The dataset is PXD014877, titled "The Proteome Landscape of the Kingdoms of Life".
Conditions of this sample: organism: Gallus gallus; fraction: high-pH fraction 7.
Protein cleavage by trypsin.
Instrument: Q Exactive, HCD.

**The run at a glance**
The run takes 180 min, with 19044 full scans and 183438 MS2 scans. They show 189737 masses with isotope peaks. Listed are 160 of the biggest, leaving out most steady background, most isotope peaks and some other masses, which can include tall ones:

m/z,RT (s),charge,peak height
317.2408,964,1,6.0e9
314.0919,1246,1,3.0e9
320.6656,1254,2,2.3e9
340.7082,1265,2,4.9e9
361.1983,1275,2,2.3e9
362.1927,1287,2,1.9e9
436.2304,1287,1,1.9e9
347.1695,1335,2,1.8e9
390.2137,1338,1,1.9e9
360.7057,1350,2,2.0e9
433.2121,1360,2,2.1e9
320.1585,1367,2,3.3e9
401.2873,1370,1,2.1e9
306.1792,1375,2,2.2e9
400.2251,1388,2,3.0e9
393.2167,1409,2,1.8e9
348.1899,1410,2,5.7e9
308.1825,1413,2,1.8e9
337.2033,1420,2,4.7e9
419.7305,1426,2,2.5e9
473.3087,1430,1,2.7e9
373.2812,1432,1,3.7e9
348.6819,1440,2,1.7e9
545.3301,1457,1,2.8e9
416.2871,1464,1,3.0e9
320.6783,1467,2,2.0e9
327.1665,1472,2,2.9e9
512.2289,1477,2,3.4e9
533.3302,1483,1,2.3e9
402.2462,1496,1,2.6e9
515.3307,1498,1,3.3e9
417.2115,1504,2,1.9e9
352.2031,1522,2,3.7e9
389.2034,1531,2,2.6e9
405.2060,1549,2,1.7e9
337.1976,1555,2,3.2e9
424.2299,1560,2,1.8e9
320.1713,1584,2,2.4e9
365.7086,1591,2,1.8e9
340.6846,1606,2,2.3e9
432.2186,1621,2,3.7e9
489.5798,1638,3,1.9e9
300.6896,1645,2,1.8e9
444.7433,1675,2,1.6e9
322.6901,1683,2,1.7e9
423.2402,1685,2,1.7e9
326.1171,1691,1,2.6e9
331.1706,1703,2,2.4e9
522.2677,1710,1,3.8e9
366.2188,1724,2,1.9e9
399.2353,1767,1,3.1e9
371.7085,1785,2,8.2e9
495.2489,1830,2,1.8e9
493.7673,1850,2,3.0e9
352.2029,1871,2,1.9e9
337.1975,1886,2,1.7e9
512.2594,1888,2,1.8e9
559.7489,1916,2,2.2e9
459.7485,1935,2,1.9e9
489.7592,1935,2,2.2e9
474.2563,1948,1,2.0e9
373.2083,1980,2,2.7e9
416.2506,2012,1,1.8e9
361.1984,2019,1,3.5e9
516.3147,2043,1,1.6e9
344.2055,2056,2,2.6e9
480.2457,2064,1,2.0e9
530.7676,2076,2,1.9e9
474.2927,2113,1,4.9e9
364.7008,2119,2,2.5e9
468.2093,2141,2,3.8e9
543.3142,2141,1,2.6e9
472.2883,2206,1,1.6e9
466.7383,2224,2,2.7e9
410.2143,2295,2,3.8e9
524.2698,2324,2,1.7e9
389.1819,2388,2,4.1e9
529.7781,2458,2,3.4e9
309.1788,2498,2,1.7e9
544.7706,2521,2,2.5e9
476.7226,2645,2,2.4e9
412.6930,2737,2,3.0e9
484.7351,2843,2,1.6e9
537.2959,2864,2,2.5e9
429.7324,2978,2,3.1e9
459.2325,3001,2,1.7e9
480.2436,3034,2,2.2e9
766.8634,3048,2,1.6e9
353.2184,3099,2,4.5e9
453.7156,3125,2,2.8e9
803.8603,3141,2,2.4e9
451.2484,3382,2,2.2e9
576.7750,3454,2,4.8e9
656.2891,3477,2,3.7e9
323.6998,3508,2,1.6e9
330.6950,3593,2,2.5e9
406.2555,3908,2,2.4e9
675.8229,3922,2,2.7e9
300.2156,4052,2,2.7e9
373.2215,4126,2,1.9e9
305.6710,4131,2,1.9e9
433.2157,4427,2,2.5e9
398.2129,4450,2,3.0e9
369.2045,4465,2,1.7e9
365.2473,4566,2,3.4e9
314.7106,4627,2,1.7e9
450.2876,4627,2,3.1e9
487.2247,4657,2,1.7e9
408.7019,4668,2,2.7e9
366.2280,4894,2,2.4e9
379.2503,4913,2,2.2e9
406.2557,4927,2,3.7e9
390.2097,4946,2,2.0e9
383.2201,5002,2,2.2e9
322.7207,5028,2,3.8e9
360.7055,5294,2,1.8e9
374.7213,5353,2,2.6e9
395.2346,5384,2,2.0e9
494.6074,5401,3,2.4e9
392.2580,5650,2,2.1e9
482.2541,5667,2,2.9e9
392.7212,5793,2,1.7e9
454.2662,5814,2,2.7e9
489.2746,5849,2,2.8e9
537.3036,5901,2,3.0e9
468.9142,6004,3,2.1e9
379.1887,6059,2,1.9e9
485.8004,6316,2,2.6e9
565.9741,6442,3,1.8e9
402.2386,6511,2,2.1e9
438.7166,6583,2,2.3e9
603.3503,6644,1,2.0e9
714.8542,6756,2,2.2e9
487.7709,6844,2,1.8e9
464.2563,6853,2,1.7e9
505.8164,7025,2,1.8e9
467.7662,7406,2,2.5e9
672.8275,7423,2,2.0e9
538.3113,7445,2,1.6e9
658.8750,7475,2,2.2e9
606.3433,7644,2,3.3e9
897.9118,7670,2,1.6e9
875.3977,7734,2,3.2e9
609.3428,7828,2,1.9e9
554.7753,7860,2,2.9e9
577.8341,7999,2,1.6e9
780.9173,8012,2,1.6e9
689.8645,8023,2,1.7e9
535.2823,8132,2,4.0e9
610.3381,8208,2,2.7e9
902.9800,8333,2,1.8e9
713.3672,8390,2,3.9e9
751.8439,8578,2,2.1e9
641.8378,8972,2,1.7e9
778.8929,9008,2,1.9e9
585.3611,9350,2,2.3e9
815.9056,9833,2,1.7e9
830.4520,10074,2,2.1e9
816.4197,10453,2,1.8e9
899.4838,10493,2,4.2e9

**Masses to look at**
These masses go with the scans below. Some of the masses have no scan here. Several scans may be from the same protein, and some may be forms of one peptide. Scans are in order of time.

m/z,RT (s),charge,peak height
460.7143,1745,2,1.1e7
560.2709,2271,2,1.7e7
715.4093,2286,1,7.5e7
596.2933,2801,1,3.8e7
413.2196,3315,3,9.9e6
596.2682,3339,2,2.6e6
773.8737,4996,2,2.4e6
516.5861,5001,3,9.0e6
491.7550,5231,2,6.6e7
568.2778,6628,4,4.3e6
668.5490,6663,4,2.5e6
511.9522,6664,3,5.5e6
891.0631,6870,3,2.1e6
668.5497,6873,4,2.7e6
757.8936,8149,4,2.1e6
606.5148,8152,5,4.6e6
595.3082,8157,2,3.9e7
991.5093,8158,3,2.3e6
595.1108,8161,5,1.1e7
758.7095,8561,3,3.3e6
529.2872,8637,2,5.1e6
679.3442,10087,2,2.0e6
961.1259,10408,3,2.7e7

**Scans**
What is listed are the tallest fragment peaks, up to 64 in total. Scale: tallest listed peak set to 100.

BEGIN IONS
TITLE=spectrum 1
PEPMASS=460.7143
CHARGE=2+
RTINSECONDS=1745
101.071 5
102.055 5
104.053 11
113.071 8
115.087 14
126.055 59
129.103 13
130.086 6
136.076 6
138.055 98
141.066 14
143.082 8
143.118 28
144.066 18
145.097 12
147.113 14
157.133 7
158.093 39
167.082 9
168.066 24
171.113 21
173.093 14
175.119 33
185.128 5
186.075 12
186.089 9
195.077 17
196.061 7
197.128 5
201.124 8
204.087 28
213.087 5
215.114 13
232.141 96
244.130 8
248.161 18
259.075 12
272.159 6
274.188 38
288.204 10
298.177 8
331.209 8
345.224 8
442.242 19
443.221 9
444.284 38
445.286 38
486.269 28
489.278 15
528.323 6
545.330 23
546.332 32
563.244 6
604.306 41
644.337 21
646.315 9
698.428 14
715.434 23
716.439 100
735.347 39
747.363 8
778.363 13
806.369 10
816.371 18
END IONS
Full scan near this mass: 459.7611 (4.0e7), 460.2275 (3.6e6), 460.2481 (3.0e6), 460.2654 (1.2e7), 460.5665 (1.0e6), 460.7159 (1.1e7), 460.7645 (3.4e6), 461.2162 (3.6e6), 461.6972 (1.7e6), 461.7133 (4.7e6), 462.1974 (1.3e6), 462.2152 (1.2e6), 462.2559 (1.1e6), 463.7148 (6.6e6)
Fragment annotation:
  175.119 y1+ +R
  274.188 y2+ +V
  489.278 y4+ +NT
  604.306 y5+ +D
  735.347 y6+ +M
  186.089 b2+ +NA
  158.093 a2+
  104.053 M immonium
Top candidate: NAMDNTVR, almost certain, 99%
From: U5 small nuclear ribonucleoprotein 40 kDa protein (RCJMB04_8n22, Q5ZKW7)

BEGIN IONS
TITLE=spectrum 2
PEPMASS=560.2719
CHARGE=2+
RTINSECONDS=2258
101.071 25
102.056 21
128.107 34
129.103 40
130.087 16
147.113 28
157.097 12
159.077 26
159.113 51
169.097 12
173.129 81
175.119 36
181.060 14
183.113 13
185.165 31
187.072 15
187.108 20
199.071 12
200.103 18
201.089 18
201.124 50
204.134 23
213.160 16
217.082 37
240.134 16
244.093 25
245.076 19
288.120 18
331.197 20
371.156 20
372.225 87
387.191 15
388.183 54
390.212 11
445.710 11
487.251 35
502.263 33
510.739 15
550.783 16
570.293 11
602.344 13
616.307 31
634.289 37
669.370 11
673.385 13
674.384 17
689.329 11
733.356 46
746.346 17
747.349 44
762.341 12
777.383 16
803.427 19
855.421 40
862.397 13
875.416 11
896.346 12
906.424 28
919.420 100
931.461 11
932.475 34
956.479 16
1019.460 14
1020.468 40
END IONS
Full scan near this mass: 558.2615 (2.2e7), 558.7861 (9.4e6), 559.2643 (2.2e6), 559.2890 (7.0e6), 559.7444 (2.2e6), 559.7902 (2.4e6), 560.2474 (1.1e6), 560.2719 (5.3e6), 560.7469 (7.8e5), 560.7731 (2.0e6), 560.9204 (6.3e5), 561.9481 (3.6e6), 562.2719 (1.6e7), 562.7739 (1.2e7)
Fragment annotation:
  147.113 y1+ +K
  204.134 y2+ +G
  372.225 y4+ +PA
  487.251 y5+ +D
  634.289 y6+ +M[Oxidation]
  733.356 y7+ +V
  862.397 y8+ +E
  919.420 y9+ +G
  1020.468 y10+ +T
  510.739 y10++
  201.124 b2+ +VT
  387.191 b4+ +GE
  129.103 y1-H2O+
  130.087 y1-NH3+
  187.108 y2-NH3+
  570.293 y6-CH4SO+
  855.421 y9-CH4SO+
  183.113 b2-H2O+
  240.134 b3-H2O+
  173.129 a2+
  288.120 int(TGE)
  102.056 E immonium
Top candidate: VTGEVM[Oxidation]DPAGK, almost certain, 99%
From: Oxysterol-binding protein (OSBP, A0A8V0ZKA8)

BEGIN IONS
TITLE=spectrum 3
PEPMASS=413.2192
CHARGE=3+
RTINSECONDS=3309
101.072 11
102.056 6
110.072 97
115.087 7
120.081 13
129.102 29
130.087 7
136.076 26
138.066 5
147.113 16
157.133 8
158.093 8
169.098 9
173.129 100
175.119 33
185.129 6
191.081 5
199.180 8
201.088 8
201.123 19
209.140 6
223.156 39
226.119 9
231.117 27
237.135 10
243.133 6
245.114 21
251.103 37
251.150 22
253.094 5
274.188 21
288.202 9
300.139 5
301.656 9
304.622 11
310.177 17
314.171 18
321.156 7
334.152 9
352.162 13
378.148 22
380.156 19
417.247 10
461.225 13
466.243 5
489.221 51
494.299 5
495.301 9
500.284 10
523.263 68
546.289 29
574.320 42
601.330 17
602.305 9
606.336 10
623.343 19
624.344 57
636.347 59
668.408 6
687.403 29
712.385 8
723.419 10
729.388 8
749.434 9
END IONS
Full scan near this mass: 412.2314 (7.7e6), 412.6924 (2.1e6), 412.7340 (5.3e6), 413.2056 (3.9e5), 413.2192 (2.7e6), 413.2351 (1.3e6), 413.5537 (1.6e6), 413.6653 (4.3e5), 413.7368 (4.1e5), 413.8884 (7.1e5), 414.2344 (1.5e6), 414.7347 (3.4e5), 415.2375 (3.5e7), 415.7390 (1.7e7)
Fragment annotation:
  175.119 y1+ +R
  466.243 y3+ +QY
  523.263 y4+ +G
  636.347 y5+ +L
  749.434 y6+ +L
  237.135 b2+ +HV
  352.162 b3+ +D
  489.221 b4+ +H
  245.114 b4++
  602.305 b5+ +L
  301.656 b5++
  158.093 y1-NH3+
  321.156 y2-NH3+
  334.152 b3-H2O+
  209.140 a2+
  461.225 a4+
  101.072 Q immonium
  110.072 H immonium
  136.076 Y immonium
Top candidate: HVDHLLGQYR, almost certain, 99%
From: Centrosomal protein 128 (CEP128, A0A8V0XJI2)

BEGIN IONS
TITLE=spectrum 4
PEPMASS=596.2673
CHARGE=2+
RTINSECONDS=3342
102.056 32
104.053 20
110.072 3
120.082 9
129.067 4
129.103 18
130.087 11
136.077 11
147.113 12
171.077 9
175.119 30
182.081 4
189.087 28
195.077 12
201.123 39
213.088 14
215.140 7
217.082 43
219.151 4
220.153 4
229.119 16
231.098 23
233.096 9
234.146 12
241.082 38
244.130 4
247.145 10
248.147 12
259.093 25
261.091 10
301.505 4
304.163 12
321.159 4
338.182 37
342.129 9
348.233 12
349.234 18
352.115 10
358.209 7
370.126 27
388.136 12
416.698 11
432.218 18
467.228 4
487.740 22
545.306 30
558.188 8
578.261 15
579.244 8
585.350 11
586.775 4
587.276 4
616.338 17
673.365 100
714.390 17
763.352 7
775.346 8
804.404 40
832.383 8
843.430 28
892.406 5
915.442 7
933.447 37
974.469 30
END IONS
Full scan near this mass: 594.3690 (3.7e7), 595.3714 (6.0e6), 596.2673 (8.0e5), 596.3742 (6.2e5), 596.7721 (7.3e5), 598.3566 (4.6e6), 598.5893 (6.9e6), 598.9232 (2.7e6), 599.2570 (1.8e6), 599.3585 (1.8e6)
Fragment annotation:
  175.119 y1+ +R
  304.163 y2+ +E
  432.218 y3+ +Q
  545.306 y4+ +L
  616.338 y5+ +A
  673.365 y6+ +G
  804.404 y7+ +M
  933.447 y8+ +E
  467.228 y8++
  259.093 b2+ +EE
  388.136 b3+ +E
  915.442 y8-H2O+
  241.082 b2-H2O+
  370.126 b3-H2O+
  558.188 b5-H2O+
  102.056 a1+
  231.098 a2+
  129.067 int(GA)
  233.096 int(EM-CO)
  261.091 int(EM)
  104.053 M immonium
Top candidate: EEEMGALQER, almost certain, 99%
From: Centrosomal protein 128 (CEP128, A0A8V0XJI2)

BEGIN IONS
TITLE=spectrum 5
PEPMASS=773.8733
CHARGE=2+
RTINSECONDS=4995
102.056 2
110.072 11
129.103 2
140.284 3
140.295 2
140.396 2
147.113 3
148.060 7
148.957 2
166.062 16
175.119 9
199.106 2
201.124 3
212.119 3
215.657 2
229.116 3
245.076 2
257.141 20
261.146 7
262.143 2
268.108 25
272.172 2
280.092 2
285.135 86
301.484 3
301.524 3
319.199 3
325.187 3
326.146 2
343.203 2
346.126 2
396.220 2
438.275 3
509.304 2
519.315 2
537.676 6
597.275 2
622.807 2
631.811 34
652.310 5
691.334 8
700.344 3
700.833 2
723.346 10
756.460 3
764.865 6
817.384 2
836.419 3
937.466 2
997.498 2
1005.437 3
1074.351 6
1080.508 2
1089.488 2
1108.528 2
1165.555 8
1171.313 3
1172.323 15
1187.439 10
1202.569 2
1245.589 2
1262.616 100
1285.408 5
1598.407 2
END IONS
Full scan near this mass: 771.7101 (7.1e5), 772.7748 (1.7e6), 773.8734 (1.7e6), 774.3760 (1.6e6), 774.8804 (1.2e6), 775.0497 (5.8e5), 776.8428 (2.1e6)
Fragment annotation:
  175.119 y1+ +R
  652.310 y6+
  723.346 y7+ +A
  836.419 y8+ +L
  937.466 y9+ +T
  1108.528 y11+ +GN
  1165.555 y12+ +G
  1262.616 y13+ +P
  631.811 y13++
  700.344 y14++ +H
  285.135 b2+ +FH
  1245.589 y13-NH3+
  622.807 y13-H2O++
  691.334 y14-H2O++
  257.141 a2+
  764.865 prec-H2O++
  326.146 int(PGGN)
  110.072 H immonium
Top candidate: FHPGGNTLASAGFDR, almost certain, 99%
From: U5 small nuclear ribonucleoprotein 40 kDa protein (RCJMB04_8n22, Q5ZKW7)

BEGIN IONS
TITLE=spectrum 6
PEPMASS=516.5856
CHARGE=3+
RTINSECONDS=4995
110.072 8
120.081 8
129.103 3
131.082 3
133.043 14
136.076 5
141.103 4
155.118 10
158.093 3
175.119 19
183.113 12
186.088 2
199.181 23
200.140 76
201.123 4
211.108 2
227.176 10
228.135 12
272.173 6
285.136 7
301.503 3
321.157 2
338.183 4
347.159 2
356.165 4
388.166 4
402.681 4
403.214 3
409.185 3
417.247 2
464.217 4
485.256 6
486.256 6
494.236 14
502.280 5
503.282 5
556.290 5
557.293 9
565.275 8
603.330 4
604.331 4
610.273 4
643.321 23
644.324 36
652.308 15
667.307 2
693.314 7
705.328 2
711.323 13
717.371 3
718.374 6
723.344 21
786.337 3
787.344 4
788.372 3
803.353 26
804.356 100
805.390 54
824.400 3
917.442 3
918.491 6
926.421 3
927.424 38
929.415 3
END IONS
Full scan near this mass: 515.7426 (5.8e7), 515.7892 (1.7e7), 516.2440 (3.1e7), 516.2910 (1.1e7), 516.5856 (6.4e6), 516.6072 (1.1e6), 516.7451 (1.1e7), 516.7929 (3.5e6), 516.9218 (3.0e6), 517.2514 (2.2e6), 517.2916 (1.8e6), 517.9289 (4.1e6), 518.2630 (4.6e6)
Fragment annotation:
  175.119 y1+ +R
  494.236 y4+ +GFD
  565.275 y5+ +A
  652.308 y6+ +S
  723.344 y7+ +A
  285.136 b2+ +FH
  610.273 b6+
  711.323 b7+ +T
  356.165 b7++
  824.400 b8+ +L
  158.093 y1-NH3+
  705.328 y7-H2O+
  693.314 b7-H2O+
  347.159 b7-H2O++
  110.072 H immonium
  120.081 F immonium
Top candidate: FHPGGNTLASAGFDR via the M+1 peak, almost certain, 99%
From: U5 small nuclear ribonucleoprotein 40 kDa protein (RCJMB04_8n22, Q5ZKW7)

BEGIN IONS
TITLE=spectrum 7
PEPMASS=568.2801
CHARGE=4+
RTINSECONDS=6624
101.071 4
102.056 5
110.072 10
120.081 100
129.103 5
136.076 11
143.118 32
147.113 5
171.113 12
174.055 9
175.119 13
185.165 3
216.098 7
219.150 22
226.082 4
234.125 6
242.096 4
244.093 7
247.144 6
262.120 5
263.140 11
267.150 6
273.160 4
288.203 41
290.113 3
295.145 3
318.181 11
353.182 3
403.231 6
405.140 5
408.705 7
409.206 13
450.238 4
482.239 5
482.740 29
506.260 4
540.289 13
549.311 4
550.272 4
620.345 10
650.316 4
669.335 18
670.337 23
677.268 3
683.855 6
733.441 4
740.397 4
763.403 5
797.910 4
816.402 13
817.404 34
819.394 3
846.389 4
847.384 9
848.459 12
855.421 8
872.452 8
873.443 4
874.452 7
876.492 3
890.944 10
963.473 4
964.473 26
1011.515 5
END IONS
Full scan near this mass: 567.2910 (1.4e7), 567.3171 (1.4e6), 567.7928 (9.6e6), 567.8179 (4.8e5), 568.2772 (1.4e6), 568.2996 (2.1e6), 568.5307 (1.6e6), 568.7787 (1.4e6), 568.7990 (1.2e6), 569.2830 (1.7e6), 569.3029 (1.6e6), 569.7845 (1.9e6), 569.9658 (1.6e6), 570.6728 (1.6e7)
Fragment annotation:
  175.119 y1+ +R
  288.203 y2+ +L
  874.452 y7+
  1011.515 y8+ +H
  506.260 y8++
  683.855 y11++ +NQL
  740.397 y12++ +L
  797.910 y13++ +D
  855.421 y14++ +D
  890.944 y15++ +A
  247.144 b2+ +FV
  219.150 a2+
  101.071 Q immonium
  102.056 E immonium
  110.072 H immonium
  120.081 F immonium
Top candidate: FVNEADDLNQLHSFHQSLR, almost certain, 99%
From: Centrosomal protein 128 (CEP128, A0A8V0XJI2)
Likely also present: GLFFEHDLR/2 at m/z 567.29, with b2+ 171.113, b3+ 318.181, y3+ 403.231, y4+ 540.289, y5+ 669.335, y6+ 816.402, y7+ 963.473

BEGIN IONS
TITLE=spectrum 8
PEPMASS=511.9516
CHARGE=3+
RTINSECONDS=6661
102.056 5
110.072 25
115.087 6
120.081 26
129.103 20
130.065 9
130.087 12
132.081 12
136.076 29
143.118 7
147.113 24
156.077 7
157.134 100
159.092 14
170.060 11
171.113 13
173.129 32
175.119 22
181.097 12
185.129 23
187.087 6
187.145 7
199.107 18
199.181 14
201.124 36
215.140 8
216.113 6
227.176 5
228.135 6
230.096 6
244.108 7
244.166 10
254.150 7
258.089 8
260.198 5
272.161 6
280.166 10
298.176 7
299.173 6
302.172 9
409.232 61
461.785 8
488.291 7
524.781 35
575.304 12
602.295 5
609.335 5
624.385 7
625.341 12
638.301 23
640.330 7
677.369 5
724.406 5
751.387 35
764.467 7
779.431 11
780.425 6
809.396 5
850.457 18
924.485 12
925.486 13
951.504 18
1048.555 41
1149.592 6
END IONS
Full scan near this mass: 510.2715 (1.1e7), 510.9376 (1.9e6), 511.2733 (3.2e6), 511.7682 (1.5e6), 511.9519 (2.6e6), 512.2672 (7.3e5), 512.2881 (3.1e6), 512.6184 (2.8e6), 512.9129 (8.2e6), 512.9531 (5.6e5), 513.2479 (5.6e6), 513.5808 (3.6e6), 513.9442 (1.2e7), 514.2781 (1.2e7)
Fragment annotation:
  175.119 y1+ +R
  409.232 y3+ +PH
  638.301 y5+ +ND
  751.387 y6+ +L
  850.457 y7+ +V
  951.504 y8+ +T
  1048.555 y9+ +P
  524.781 y9++
  575.304 y10++ +T
  185.129 b2+ +AI
  272.161 b3+ +S
  254.150 b3-H2O+
  157.134 a2+
  244.166 a3+
  171.113 int(TP-CO)
  173.129 int(IS-CO)
  181.097 int(TP-H2O)
  187.145 int(LT-CO)
  199.107 int(TP)
  201.124 int(IS)
  215.140 int(LT)
  228.135 int(LN)
  280.166 int(PTV-H2O)
  298.176 int(PTV)
  302.172 int(SLT)
  640.330 int(PTVLND)
  110.072 H immonium
Top candidate: AISLTPTVLNDPHR, almost certain, 99%
From: Centrosomal protein 128 (CEP128, A0A8V0XJI2)

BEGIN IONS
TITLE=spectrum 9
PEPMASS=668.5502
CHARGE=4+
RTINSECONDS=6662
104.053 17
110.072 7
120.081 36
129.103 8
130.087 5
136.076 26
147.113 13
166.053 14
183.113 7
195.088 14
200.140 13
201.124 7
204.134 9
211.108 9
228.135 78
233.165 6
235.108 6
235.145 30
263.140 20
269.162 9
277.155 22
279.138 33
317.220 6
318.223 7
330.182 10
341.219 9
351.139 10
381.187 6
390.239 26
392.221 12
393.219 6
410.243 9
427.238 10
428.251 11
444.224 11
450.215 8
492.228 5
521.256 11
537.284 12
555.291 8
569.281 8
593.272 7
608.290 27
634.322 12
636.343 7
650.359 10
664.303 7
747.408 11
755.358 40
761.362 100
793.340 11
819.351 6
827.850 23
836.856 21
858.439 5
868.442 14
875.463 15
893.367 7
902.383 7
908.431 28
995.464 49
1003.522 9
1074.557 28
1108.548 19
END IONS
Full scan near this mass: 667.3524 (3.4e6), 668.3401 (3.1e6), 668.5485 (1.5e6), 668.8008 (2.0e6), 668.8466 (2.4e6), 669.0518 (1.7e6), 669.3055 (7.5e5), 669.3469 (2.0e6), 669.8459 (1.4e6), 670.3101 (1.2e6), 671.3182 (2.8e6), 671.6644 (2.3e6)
Fragment annotation:
  147.113 y1+ +K
  450.215 y4+ +STD
  521.256 y5+ +A
  608.290 y6+ +S
  755.358 y7+ +F
  868.442 y8+ +L
  195.088 b2+ +GH
  793.340 b15++
  836.856 b16++ +S
  902.383 b17++ +M
  129.103 y1-H2O+
  130.087 y1-NH3+
  827.850 b16-H2O++
  893.367 b17-H2O++
  228.135 int(GAV)
  104.053 M immonium
  110.072 H immonium
  120.081 F immonium
  136.076 Y immonium
Top candidate: GHSGAVM[Oxidation]ELHYNTDGSMLFSASTDK, highly likely, 90%
From: U5 small nuclear ribonucleoprotein 40 kDa protein (RCJMB04_8n22, Q5ZKW7)
Likely also present: SNQLFNGHGGHLM[Oxidation]PSAQPQFGELGK/4 at m/z 667.57, with y2+ 204.134, y3+ 317.220, b7+ 761.362, y8+ 875.463, y9+ 1003.522, y10+ 1074.557

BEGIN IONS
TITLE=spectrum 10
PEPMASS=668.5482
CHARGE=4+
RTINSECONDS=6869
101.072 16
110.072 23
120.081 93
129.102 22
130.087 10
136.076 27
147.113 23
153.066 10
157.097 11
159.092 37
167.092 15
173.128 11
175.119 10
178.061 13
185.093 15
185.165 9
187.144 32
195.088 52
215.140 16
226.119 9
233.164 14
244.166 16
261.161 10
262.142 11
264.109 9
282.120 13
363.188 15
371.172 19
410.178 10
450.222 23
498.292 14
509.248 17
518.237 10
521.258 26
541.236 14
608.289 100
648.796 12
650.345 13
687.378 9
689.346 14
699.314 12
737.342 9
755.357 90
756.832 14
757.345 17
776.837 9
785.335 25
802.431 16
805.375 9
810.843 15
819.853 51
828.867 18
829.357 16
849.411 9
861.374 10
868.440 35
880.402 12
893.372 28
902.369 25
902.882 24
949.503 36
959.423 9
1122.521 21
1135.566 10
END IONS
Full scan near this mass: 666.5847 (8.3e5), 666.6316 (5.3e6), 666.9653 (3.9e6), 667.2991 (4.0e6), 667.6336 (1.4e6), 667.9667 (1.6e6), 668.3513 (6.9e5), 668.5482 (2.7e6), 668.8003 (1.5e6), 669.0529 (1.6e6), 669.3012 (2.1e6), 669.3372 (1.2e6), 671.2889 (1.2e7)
The same precursor as scan 9, but 3 min later. A modification may sit on another residue here, which would move the fragments between the two sites. Recurring here: that scan's b2+, b17++, y1+, y4+, y5+, y6+, y7+ and y8+.
Fragment annotation:
  147.113 y1+ +K
  262.142 y2+ +D
  363.188 y3+ +T
  450.222 y4+ +S
  521.258 y5+ +A
  608.289 y6+ +S
  755.357 y7+ +F
  868.440 y8+ +L
  195.088 b2+ +GH
  282.120 b3+ +S
  410.178 b5+ +GA
  509.248 b6+ +V
  648.796 b12++
  699.314 b13++ +T
  756.832 b14++ +D
  785.335 b15++ +G
  828.867 b16++ +S
  902.369 b17++ +M[Oxidation]
  129.102 y1-H2O+
  130.087 y1-NH3+
  737.342 y7-H2O+
  264.109 b3-H2O+
  776.837 b15-NH3++
  819.853 b16-H2O++
  893.372 b17-H2O++
  167.092 a2+
  233.164 int(LF-CO)
  261.161 int(LF)
  110.072 H immonium
  120.081 F immonium
  136.076 Y immonium
Top candidate: GHSGAVMELHYNTDGSM[Oxidation]LFSASTDK, almost certain, 98%
From: U5 small nuclear ribonucleoprotein 40 kDa protein (RCJMB04_8n22, Q5ZKW7)

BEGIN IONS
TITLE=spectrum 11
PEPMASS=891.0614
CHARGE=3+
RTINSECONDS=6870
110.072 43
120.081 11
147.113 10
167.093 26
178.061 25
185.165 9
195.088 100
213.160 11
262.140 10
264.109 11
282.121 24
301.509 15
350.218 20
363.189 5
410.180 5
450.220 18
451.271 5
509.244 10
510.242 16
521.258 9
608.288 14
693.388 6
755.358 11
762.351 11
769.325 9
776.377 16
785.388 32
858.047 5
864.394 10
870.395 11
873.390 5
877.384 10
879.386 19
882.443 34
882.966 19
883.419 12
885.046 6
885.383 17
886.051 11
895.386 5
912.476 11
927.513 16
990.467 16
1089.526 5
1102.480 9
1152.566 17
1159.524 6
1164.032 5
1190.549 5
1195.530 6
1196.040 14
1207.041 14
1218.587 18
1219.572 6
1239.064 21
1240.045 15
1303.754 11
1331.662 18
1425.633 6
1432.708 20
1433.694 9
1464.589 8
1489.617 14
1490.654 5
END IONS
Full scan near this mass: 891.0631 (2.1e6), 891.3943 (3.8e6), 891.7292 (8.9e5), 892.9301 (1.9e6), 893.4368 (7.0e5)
Same neutral mass as scan 10, at another charge and at about the same time. Shared peaks include that scan's b6+, y1+, y2+, y3+, y4+, y5+, y6+ and y7+.
Fragment annotation:
  147.113 y1+ +K
  262.140 y2+ +D
  363.189 y3+ +T
  450.220 y4+ +S
  521.258 y5+ +A
  608.288 y6+ +S
  755.358 y7+ +F
  1159.524 y11+
  895.386 y16++
  1195.530 y22++
  1239.064 y23++ +S
  195.088 b2+ +GH
  282.121 b3+ +S
  410.180 b5+ +GA
  509.244 b6+ +V
  769.325 b8+ +ME
  510.242 b10++ +LH
  264.109 b3-H2O+
  864.394 b9-H2O+
  1102.480 b21-H2O++
  167.093 a2+
  885.383 prec-NH3+++
  110.072 H immonium
  120.081 F immonium
  1196.040 y22++ M+1
Top candidate: GHSGAVMELHYNTDGSM[Oxidation]LFSASTDK, almost certain, 99%
From: U5 small nuclear ribonucleoprotein 40 kDa protein (RCJMB04_8n22, Q5ZKW7)

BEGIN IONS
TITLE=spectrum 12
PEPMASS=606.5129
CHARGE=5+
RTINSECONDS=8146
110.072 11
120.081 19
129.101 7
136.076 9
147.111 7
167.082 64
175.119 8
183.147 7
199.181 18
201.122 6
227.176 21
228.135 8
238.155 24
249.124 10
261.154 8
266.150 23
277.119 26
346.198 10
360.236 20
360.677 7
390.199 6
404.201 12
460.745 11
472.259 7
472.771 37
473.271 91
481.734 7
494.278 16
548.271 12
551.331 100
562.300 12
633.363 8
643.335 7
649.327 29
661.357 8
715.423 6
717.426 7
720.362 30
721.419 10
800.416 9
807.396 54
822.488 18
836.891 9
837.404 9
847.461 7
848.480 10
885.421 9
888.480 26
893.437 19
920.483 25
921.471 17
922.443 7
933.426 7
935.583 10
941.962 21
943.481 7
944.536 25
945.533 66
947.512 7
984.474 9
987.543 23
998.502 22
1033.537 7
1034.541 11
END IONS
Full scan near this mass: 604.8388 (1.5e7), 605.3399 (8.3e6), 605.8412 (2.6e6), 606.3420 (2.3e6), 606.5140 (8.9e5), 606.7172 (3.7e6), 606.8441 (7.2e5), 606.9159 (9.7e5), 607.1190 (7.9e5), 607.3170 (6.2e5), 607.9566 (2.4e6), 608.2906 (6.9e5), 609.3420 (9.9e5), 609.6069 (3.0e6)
Fragment annotation:
  175.119 y1+ +R
  360.236 y2+ +K[Carbamidomethyl]
  562.300 y4+ +SD
  649.327 y5+ +S
  720.362 y6+ +A
  807.396 y7+ +S
  404.201 y7++
  920.483 y8+ +L
  460.745 y8++
  481.734 b10++
  893.437 b17++
  941.962 b18++ +P
  998.502 b19++ +I
  183.147 a2+
  110.072 H immonium
  120.081 F immonium
Top candidate: LPGHAGSVNELAFHPEEPIILSASSDK[Carbamidomethyl]R, about even, 40%; alternatively something else, about even, 60%
From: U5 small nuclear ribonucleoprotein 40 kDa protein (RCJMB04_8n22, Q5ZKW7), if the peptide is right

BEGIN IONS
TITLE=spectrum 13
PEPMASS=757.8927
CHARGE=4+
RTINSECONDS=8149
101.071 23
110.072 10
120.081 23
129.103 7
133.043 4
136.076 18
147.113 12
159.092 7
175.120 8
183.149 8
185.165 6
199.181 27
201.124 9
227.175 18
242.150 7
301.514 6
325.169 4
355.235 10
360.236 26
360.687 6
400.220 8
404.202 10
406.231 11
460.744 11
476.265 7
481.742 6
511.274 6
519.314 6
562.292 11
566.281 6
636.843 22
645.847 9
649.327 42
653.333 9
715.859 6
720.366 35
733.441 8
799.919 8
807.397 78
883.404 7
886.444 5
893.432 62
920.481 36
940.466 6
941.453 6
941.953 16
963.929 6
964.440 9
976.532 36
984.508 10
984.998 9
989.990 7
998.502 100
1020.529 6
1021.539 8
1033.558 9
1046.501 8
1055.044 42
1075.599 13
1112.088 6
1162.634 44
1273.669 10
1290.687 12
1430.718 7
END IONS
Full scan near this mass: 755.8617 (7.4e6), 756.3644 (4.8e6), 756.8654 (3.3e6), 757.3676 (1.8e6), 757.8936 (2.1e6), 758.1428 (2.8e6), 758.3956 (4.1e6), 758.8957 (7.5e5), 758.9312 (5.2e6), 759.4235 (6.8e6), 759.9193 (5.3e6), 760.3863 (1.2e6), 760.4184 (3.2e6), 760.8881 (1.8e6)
Fragment annotation:
  175.120 y1+ +R
  360.236 y2+ +K[Carbamidomethyl]
  159.092 y3+++ +D
  562.292 y4+ +S
  649.327 y5+ +S
  325.169 y5++
  720.366 y6+ +A
  360.687 y6++
  807.397 y7+ +S
  404.202 y7++
  920.481 y8+ +L
  460.744 y8++
  1033.558 y9+ +I
  799.919 y14++
  476.265 b5+
  481.742 b10++
  1430.718 b14+
  715.859 b14++
  893.432 b17++ +PEE
  941.953 b18++ +P
  998.502 b19++ +I
  1055.044 b20++ +I
  989.990 b19-NH3++
  183.149 a2+
  199.181 int(II-CO)
  201.124 int(LS)
  227.175 int(II)
  566.281 int(PEEPI)
  110.072 H immonium
  120.081 F immonium
Top candidate: LPGHAGSVNELAFHPEEPIILSASSDK[Carbamidomethyl]R, highly likely, 90%
From: U5 small nuclear ribonucleoprotein 40 kDa protein (RCJMB04_8n22, Q5ZKW7)

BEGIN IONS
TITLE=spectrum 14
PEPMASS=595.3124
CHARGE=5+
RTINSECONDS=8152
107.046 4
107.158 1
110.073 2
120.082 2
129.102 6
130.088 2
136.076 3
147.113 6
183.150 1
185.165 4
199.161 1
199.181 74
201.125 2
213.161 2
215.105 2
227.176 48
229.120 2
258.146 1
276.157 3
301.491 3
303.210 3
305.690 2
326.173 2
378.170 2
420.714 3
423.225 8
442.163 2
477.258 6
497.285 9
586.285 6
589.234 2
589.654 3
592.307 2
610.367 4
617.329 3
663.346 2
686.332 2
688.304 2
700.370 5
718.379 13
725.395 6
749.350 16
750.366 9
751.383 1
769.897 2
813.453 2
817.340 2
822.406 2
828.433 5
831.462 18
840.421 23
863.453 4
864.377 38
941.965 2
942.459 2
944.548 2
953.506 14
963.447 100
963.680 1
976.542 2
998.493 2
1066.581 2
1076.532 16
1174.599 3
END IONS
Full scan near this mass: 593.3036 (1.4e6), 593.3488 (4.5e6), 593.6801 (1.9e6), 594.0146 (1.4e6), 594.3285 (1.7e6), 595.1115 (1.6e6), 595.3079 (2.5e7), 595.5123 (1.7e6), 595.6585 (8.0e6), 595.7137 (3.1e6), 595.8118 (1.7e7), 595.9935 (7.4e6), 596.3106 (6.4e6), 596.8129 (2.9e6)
Fragment annotation:
  303.210 y2+ +KR
  592.307 y5+ +SSD
  663.346 y6+ +A
  750.366 y7+ +S
  863.453 y8+ +L
  976.542 y9+ +I
  941.965 b18++
  998.493 b19++ +I
  423.225 y8-H2O++
  183.150 a2+
  110.073 H immonium
  120.082 F immonium
  942.459 b18++ M+1
Top candidate: LPGHAGSVNELAFHPEEPIILSASSDKR via the M+1 peak, more likely than not, 75%; alternatively LPGHAGSVN[Deamidated]ELAFHPEEPIILSASSDKR, less likely, 10%; alternatively something else, less likely, 15%
A deamidated peptide is hard to tell from a heavier isotope of the unmodified one.
From: U5 small nuclear ribonucleoprotein 40 kDa protein (RCJMB04_8n22, Q5ZKW7)

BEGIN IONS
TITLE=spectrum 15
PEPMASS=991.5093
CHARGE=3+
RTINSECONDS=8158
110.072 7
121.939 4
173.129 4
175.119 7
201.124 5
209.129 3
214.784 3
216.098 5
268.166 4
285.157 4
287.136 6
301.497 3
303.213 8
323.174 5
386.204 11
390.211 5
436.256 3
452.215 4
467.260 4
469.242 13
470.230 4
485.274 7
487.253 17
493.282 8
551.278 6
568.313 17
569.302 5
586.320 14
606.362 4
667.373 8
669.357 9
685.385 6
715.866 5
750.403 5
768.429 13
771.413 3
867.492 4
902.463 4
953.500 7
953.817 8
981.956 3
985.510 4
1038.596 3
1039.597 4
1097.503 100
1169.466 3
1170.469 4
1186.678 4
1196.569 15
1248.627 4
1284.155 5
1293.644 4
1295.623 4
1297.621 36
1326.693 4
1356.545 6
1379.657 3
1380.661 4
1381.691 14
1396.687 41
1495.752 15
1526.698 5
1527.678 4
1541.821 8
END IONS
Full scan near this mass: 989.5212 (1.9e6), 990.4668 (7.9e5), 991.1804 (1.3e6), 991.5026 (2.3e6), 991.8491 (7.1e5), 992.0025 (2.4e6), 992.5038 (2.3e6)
Fragment annotation:
  175.119 y1+ +R
  303.213 y2+ +K
  1186.678 y11+
  1541.821 y14+ +PEE
  771.413 y14++
  1248.627 y23++
  1284.155 y24++ +A
  268.166 b3+ +LPG
  1293.644 b13+
  715.866 b14++ +H
  323.174 y6-H2O++
  985.510 prec-NH3+++
  110.072 H immonium
Top candidate: LPGHAGSVNELAFHPEEPIILSASSDKR via the M+1 peak, more likely than not, 75%; alternatively something else, less likely, 25%
From: U5 small nuclear ribonucleoprotein 40 kDa protein (RCJMB04_8n22, Q5ZKW7), if the peptide is right

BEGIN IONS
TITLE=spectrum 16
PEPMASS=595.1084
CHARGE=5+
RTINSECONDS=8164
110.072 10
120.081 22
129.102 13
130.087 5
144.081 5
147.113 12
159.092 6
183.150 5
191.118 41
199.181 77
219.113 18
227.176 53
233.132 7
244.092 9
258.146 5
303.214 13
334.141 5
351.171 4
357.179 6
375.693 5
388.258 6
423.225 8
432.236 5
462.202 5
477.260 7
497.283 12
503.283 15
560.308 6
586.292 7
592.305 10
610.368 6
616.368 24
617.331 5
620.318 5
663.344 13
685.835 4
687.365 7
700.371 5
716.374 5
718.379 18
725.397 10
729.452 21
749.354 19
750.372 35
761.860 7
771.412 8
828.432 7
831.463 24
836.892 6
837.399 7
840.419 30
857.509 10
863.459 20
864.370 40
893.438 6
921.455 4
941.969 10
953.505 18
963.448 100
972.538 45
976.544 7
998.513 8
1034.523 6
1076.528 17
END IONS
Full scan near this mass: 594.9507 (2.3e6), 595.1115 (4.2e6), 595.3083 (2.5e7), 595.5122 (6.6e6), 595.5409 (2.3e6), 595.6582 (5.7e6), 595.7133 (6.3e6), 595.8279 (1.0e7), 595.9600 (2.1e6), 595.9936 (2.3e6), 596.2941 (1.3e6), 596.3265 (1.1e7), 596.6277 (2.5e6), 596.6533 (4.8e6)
Relative to scan 13, this peptide measures about 57.04 Da lighter. Shared peaks include that scan's b17++, b18++ and b19++. Shifted by that mass, divided by the ion's charge: scan 13's y5+ to 592.305, y6+ to 663.344, y7+ to 750.372, y7++ to 375.693, y8+ to 863.459.
Fragment annotation:
  303.214 y2+ +KR
  592.305 y5+ +SSD
  663.344 y6+ +A
  750.372 y7+ +S
  375.693 y7++
  863.459 y8+ +L
  432.236 y8++
  976.544 y9+ +I
  771.412 y14++
  560.308 y15+++ +H
  620.318 b7+
  893.438 b17++
  941.969 b18++ +P
  998.513 b19++ +I
  423.225 y8-H2O++
  183.150 a2+
  357.179 int(NEL)
  110.072 H immonium
  120.081 F immonium
Top candidate: LPGHAGSVNELAFHPEEPIILSASSDKR, highly likely, 90%
From: U5 small nuclear ribonucleoprotein 40 kDa protein (RCJMB04_8n22, Q5ZKW7)
Likely also present: AFDQLLDLQK/2 at m/z 595.82, with y1+ 147.113, b2+ 219.113, b3+ 334.141, y3+ 388.258, b4+ 462.202, y4+ 503.283, y5+ 616.368, y6+ 729.452, y7+ 857.509, y8+ 972.538

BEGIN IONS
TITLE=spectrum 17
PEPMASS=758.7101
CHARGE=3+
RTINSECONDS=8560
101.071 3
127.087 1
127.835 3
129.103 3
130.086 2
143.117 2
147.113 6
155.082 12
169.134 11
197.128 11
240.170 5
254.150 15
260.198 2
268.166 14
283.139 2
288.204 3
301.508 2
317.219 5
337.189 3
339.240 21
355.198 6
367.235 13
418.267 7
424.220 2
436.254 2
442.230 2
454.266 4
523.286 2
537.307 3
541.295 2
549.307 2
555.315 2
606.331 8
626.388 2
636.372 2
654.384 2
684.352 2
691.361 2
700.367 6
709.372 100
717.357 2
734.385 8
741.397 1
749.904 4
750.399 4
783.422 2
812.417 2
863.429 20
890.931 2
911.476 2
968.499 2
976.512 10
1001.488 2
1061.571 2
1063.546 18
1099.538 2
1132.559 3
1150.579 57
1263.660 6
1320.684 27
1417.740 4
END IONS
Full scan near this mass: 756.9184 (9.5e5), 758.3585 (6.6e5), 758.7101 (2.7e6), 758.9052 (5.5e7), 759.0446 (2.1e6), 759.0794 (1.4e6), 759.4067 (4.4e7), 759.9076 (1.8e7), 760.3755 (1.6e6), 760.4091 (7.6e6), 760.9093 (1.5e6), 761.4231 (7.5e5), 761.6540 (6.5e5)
Fragment annotation:
  147.113 y1+ +K
  260.198 y2+ +L
  355.198 b4+
  454.266 b5+ +V
  555.315 b6+ +T
  783.422 b8+ +ID
  1132.559 b11+ +GYE
  129.103 y1-H2O+
  130.086 y1-NH3+
  1001.488 y19-NH3++
  337.189 b4-H2O+
  436.254 b5-H2O+
  537.307 b6-H2O+
Top candidate: PSAVVTIDGYEDVPANDEAALK, highly likely, 90%

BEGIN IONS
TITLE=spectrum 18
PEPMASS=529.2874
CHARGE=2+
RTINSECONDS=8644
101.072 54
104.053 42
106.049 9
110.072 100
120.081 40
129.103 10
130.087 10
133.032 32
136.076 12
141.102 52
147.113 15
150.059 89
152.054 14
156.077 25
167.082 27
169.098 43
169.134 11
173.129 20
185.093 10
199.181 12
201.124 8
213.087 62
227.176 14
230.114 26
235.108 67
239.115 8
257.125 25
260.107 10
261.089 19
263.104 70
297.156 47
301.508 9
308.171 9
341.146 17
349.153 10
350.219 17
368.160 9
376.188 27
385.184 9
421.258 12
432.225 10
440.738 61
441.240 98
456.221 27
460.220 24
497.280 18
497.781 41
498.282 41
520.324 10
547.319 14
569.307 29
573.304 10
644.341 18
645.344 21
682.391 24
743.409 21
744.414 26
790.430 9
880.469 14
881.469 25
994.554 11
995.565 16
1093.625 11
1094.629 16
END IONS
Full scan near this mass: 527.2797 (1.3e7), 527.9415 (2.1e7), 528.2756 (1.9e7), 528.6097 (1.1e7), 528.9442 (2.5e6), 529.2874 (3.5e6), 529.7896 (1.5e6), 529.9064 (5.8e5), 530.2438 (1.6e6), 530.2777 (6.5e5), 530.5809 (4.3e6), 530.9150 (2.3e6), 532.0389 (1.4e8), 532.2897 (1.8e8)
Fragment annotation:
  156.077 y1+ +H
  257.125 y2+ +T
  385.184 y3+ +Q
  456.221 y4+ +A
  569.307 y5+ +L
  682.391 y6+ +L
  263.104 b2+ +DF
  376.188 b3+ +L
  239.115 y2-H2O+
  368.160 y3-NH3+
  235.108 a2+
  101.072 Q immonium
  110.072 H immonium
  120.081 F immonium
Top candidate: DFLLLAQTH, almost certain, 99%
From: Oxysterol-binding protein (OSBP, A0A8V0ZKA8)

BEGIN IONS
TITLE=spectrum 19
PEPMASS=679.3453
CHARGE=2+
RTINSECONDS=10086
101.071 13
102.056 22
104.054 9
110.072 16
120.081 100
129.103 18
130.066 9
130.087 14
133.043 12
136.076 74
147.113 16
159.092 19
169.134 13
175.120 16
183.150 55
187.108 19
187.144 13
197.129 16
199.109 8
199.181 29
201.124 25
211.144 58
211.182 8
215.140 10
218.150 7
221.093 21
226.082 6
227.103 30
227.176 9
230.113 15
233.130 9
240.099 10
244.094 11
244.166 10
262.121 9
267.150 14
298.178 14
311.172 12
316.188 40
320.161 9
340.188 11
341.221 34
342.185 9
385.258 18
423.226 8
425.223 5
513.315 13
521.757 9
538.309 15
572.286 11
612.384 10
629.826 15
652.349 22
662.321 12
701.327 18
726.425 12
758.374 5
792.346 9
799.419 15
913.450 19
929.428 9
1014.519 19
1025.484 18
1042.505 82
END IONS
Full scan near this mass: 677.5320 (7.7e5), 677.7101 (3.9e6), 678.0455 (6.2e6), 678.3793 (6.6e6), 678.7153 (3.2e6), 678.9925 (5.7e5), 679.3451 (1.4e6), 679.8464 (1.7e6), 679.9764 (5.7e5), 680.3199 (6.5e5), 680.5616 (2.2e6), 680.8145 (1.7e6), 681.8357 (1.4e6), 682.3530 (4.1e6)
Fragment annotation:
  316.188 y3+ +PLS
  211.144 b2+ +IP
  342.185 b3+ +M
  538.309 b5+ +PV
  652.349 b6+ +N
  799.419 b7+ +F
  1042.505 b9+ +NE
  201.124 y2-H2O+
  298.178 y3-H2O+
  1025.484 b9-NH3+
  183.150 a2+
  311.172 int(PVN)
  340.188 int(EPL)
  425.223 int(PMPV)
  572.286 int(PVNFN)
  701.327 int(PVNFNE)
  102.056 E immonium
  104.054 M immonium
  120.081 F immonium
Top candidate: IPMPVNFNEPLS, almost certain, 99%
From: Oxysterol-binding protein (OSBP, A0A8V0ZKA8) (or a close relative)

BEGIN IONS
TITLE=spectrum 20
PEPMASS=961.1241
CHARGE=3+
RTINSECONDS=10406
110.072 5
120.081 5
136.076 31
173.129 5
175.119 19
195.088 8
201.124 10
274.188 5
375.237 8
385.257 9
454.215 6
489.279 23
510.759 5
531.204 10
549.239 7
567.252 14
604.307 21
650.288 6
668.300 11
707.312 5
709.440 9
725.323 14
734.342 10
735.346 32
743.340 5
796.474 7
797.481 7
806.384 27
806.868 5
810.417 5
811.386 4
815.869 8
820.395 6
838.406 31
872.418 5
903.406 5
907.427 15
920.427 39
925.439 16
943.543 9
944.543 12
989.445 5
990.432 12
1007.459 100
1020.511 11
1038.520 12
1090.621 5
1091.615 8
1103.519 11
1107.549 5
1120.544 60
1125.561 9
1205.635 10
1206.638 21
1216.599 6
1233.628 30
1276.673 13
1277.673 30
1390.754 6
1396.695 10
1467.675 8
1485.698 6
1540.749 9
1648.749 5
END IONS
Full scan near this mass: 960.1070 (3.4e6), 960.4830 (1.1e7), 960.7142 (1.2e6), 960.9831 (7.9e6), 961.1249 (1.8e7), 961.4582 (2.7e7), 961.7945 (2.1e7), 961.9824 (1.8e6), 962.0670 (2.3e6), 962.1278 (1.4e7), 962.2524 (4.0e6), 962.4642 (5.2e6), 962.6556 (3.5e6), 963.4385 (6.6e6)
Compared with scan 1, this peptide measures about 1960.94 Da heavier. Shared peaks include scan 1's y1+, y2+, y4+, y5+ and y6+.
Fragment annotation:
  175.119 y1+ +R
  274.188 y2+ +V
  375.237 y3+ +T
  489.279 y4+ +N
  604.307 y5+ +D
  735.346 y6+ +M
  806.384 y7+ +A
  920.427 y8+ +N
  1007.459 y9+ +S
  1120.544 y10+ +L
  1233.628 y11+ +L
  1396.695 y12+ +Y
  1540.749 y14+ +GS
  1107.549 y21++
  195.088 b2+ +GH
  567.252 b6+
  668.300 b7+ +T
  725.323 b8+ +G
  838.406 b9+ +L
  925.439 b10+ +S
  1038.520 b11+ +L
  1125.561 b12+ +S
  743.340 b16++
  1648.749 b17+ +Y
  903.406 y8-NH3+
  989.445 y9-H2O+
  990.432 y9-NH3+
  1103.519 y10-NH3+
  1216.599 y11-NH3+
  549.239 b6-H2O+
  650.288 b7-H2O+
  707.312 b8-H2O+
  820.395 b9-H2O+
  907.427 b10-H2O+
  454.215 b10-H2O++
  1020.511 b11-H2O+
  510.759 b11-H2O++
  1467.675 b16-H2O+
  734.342 b16-H2O++
  815.869 b17-H2O++
  872.418 b18-H2O++
  810.417 a9+
  173.129 int(VT-CO)
  201.124 int(VT)
  110.072 H immonium
  136.076 Y immonium
Top candidate: GHADSVTGLSLSSEGSYLLSNAMDNTVR, almost certain, 99%
From: U5 small nuclear ribonucleoprotein 40 kDa protein (RCJMB04_8n22, Q5ZKW7)

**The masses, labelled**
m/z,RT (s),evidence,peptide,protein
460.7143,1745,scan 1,NAMDNTVR,U5 small nuclear ribonucleoprotein 40 kDa protein (Q5ZKW7)
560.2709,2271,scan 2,VTGEVM[Oxidation]DPAGK,OSBP
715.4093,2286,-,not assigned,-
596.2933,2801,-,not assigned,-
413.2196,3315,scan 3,HVDHLLGQYR,CEP128
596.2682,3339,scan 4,EEEMGALQER,CEP128
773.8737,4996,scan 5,FHPGGNTLASAGFDR,U5 small nuclear ribonucleoprotein 40 kDa protein (Q5ZKW7)
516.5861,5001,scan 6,FHPGGNTLASAGFDR via the M+1 peak,U5 small nuclear ribonucleoprotein 40 kDa protein (Q5ZKW7)
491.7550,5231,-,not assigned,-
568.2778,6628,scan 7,FVNEADDLNQLHSFHQSLR,CEP128
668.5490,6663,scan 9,GHSGAVM[Oxidation]ELHYNTDGSMLFSASTDK,U5 small nuclear ribonucleoprotein 40 kDa protein (Q5ZKW7)
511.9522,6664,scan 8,AISLTPTVLNDPHR,CEP128
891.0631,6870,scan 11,GHSGAVMELHYNTDGSM[Oxidation]LFSASTDK,U5 small nuclear ribonucleoprotein 40 kDa protein (Q5ZKW7)
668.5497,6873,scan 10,GHSGAVMELHYNTDGSM[Oxidation]LFSASTDK,U5 small nuclear ribonucleoprotein 40 kDa protein (Q5ZKW7)
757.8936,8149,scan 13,LPGHAGSVNELAFHPEEPIILSASSDK[Carbamidomethyl]R,U5 small nuclear ribonucleoprotein 40 kDa protein (Q5ZKW7)
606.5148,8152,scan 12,LPGHAGSVNELAFHPEEPIILSASSDK[Carbamidomethyl]R (only a guess),"U5 small nuclear ribonucleoprotein 40 kDa protein (Q5ZKW7), if the peptide is right"
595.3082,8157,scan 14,LPGHAGSVNELAFHPEEPIILSASSDKR via the M+1 peak (uncertain),U5 small nuclear ribonucleoprotein 40 kDa protein (Q5ZKW7)
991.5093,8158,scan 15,LPGHAGSVNELAFHPEEPIILSASSDKR via the M+1 peak (uncertain),"U5 small nuclear ribonucleoprotein 40 kDa protein (Q5ZKW7), if the peptide is right"
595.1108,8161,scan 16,LPGHAGSVNELAFHPEEPIILSASSDKR,U5 small nuclear ribonucleoprotein 40 kDa protein (Q5ZKW7)
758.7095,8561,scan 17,PSAVVTIDGYEDVPANDEAALK,-
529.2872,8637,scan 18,DFLLLAQTH,OSBP
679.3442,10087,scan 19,IPMPVNFNEPLS,OSBP (or a close relative)
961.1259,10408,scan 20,GHADSVTGLSLSSEGSYLLSNAMDNTVR,U5 small nuclear ribonucleoprotein 40 kDa protein (Q5ZKW7)

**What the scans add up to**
- Scans 1, 5, 6, 9, 10, 11, 13, 14, 16 and 20: 5 peptides of U5 small nuclear ribonucleoprotein 40 kDa protein (RCJMB04_8n22, Q5ZKW7). These scans cover residues 105-119, 138-162, 264-291 and 354-381 of its 388 residues. Scans 12 and 15 may belong here too.
- Scans 2, 18 and 19: 3 peptides of Oxysterol-binding protein (OSBP, A0A8V0ZKA8). These scans cover residues 231-239, 387-398 and 580-590 of its 760 residues. 1 of the peptides could also come from a close relative.
- Scans 3, 4, 7 and 8: 4 peptides of Centrosomal protein 128 (CEP128, A0A8V0XJI2). These scans cover residues 57-66, 152-170, 856-869 and 949-958 of its 1104 residues.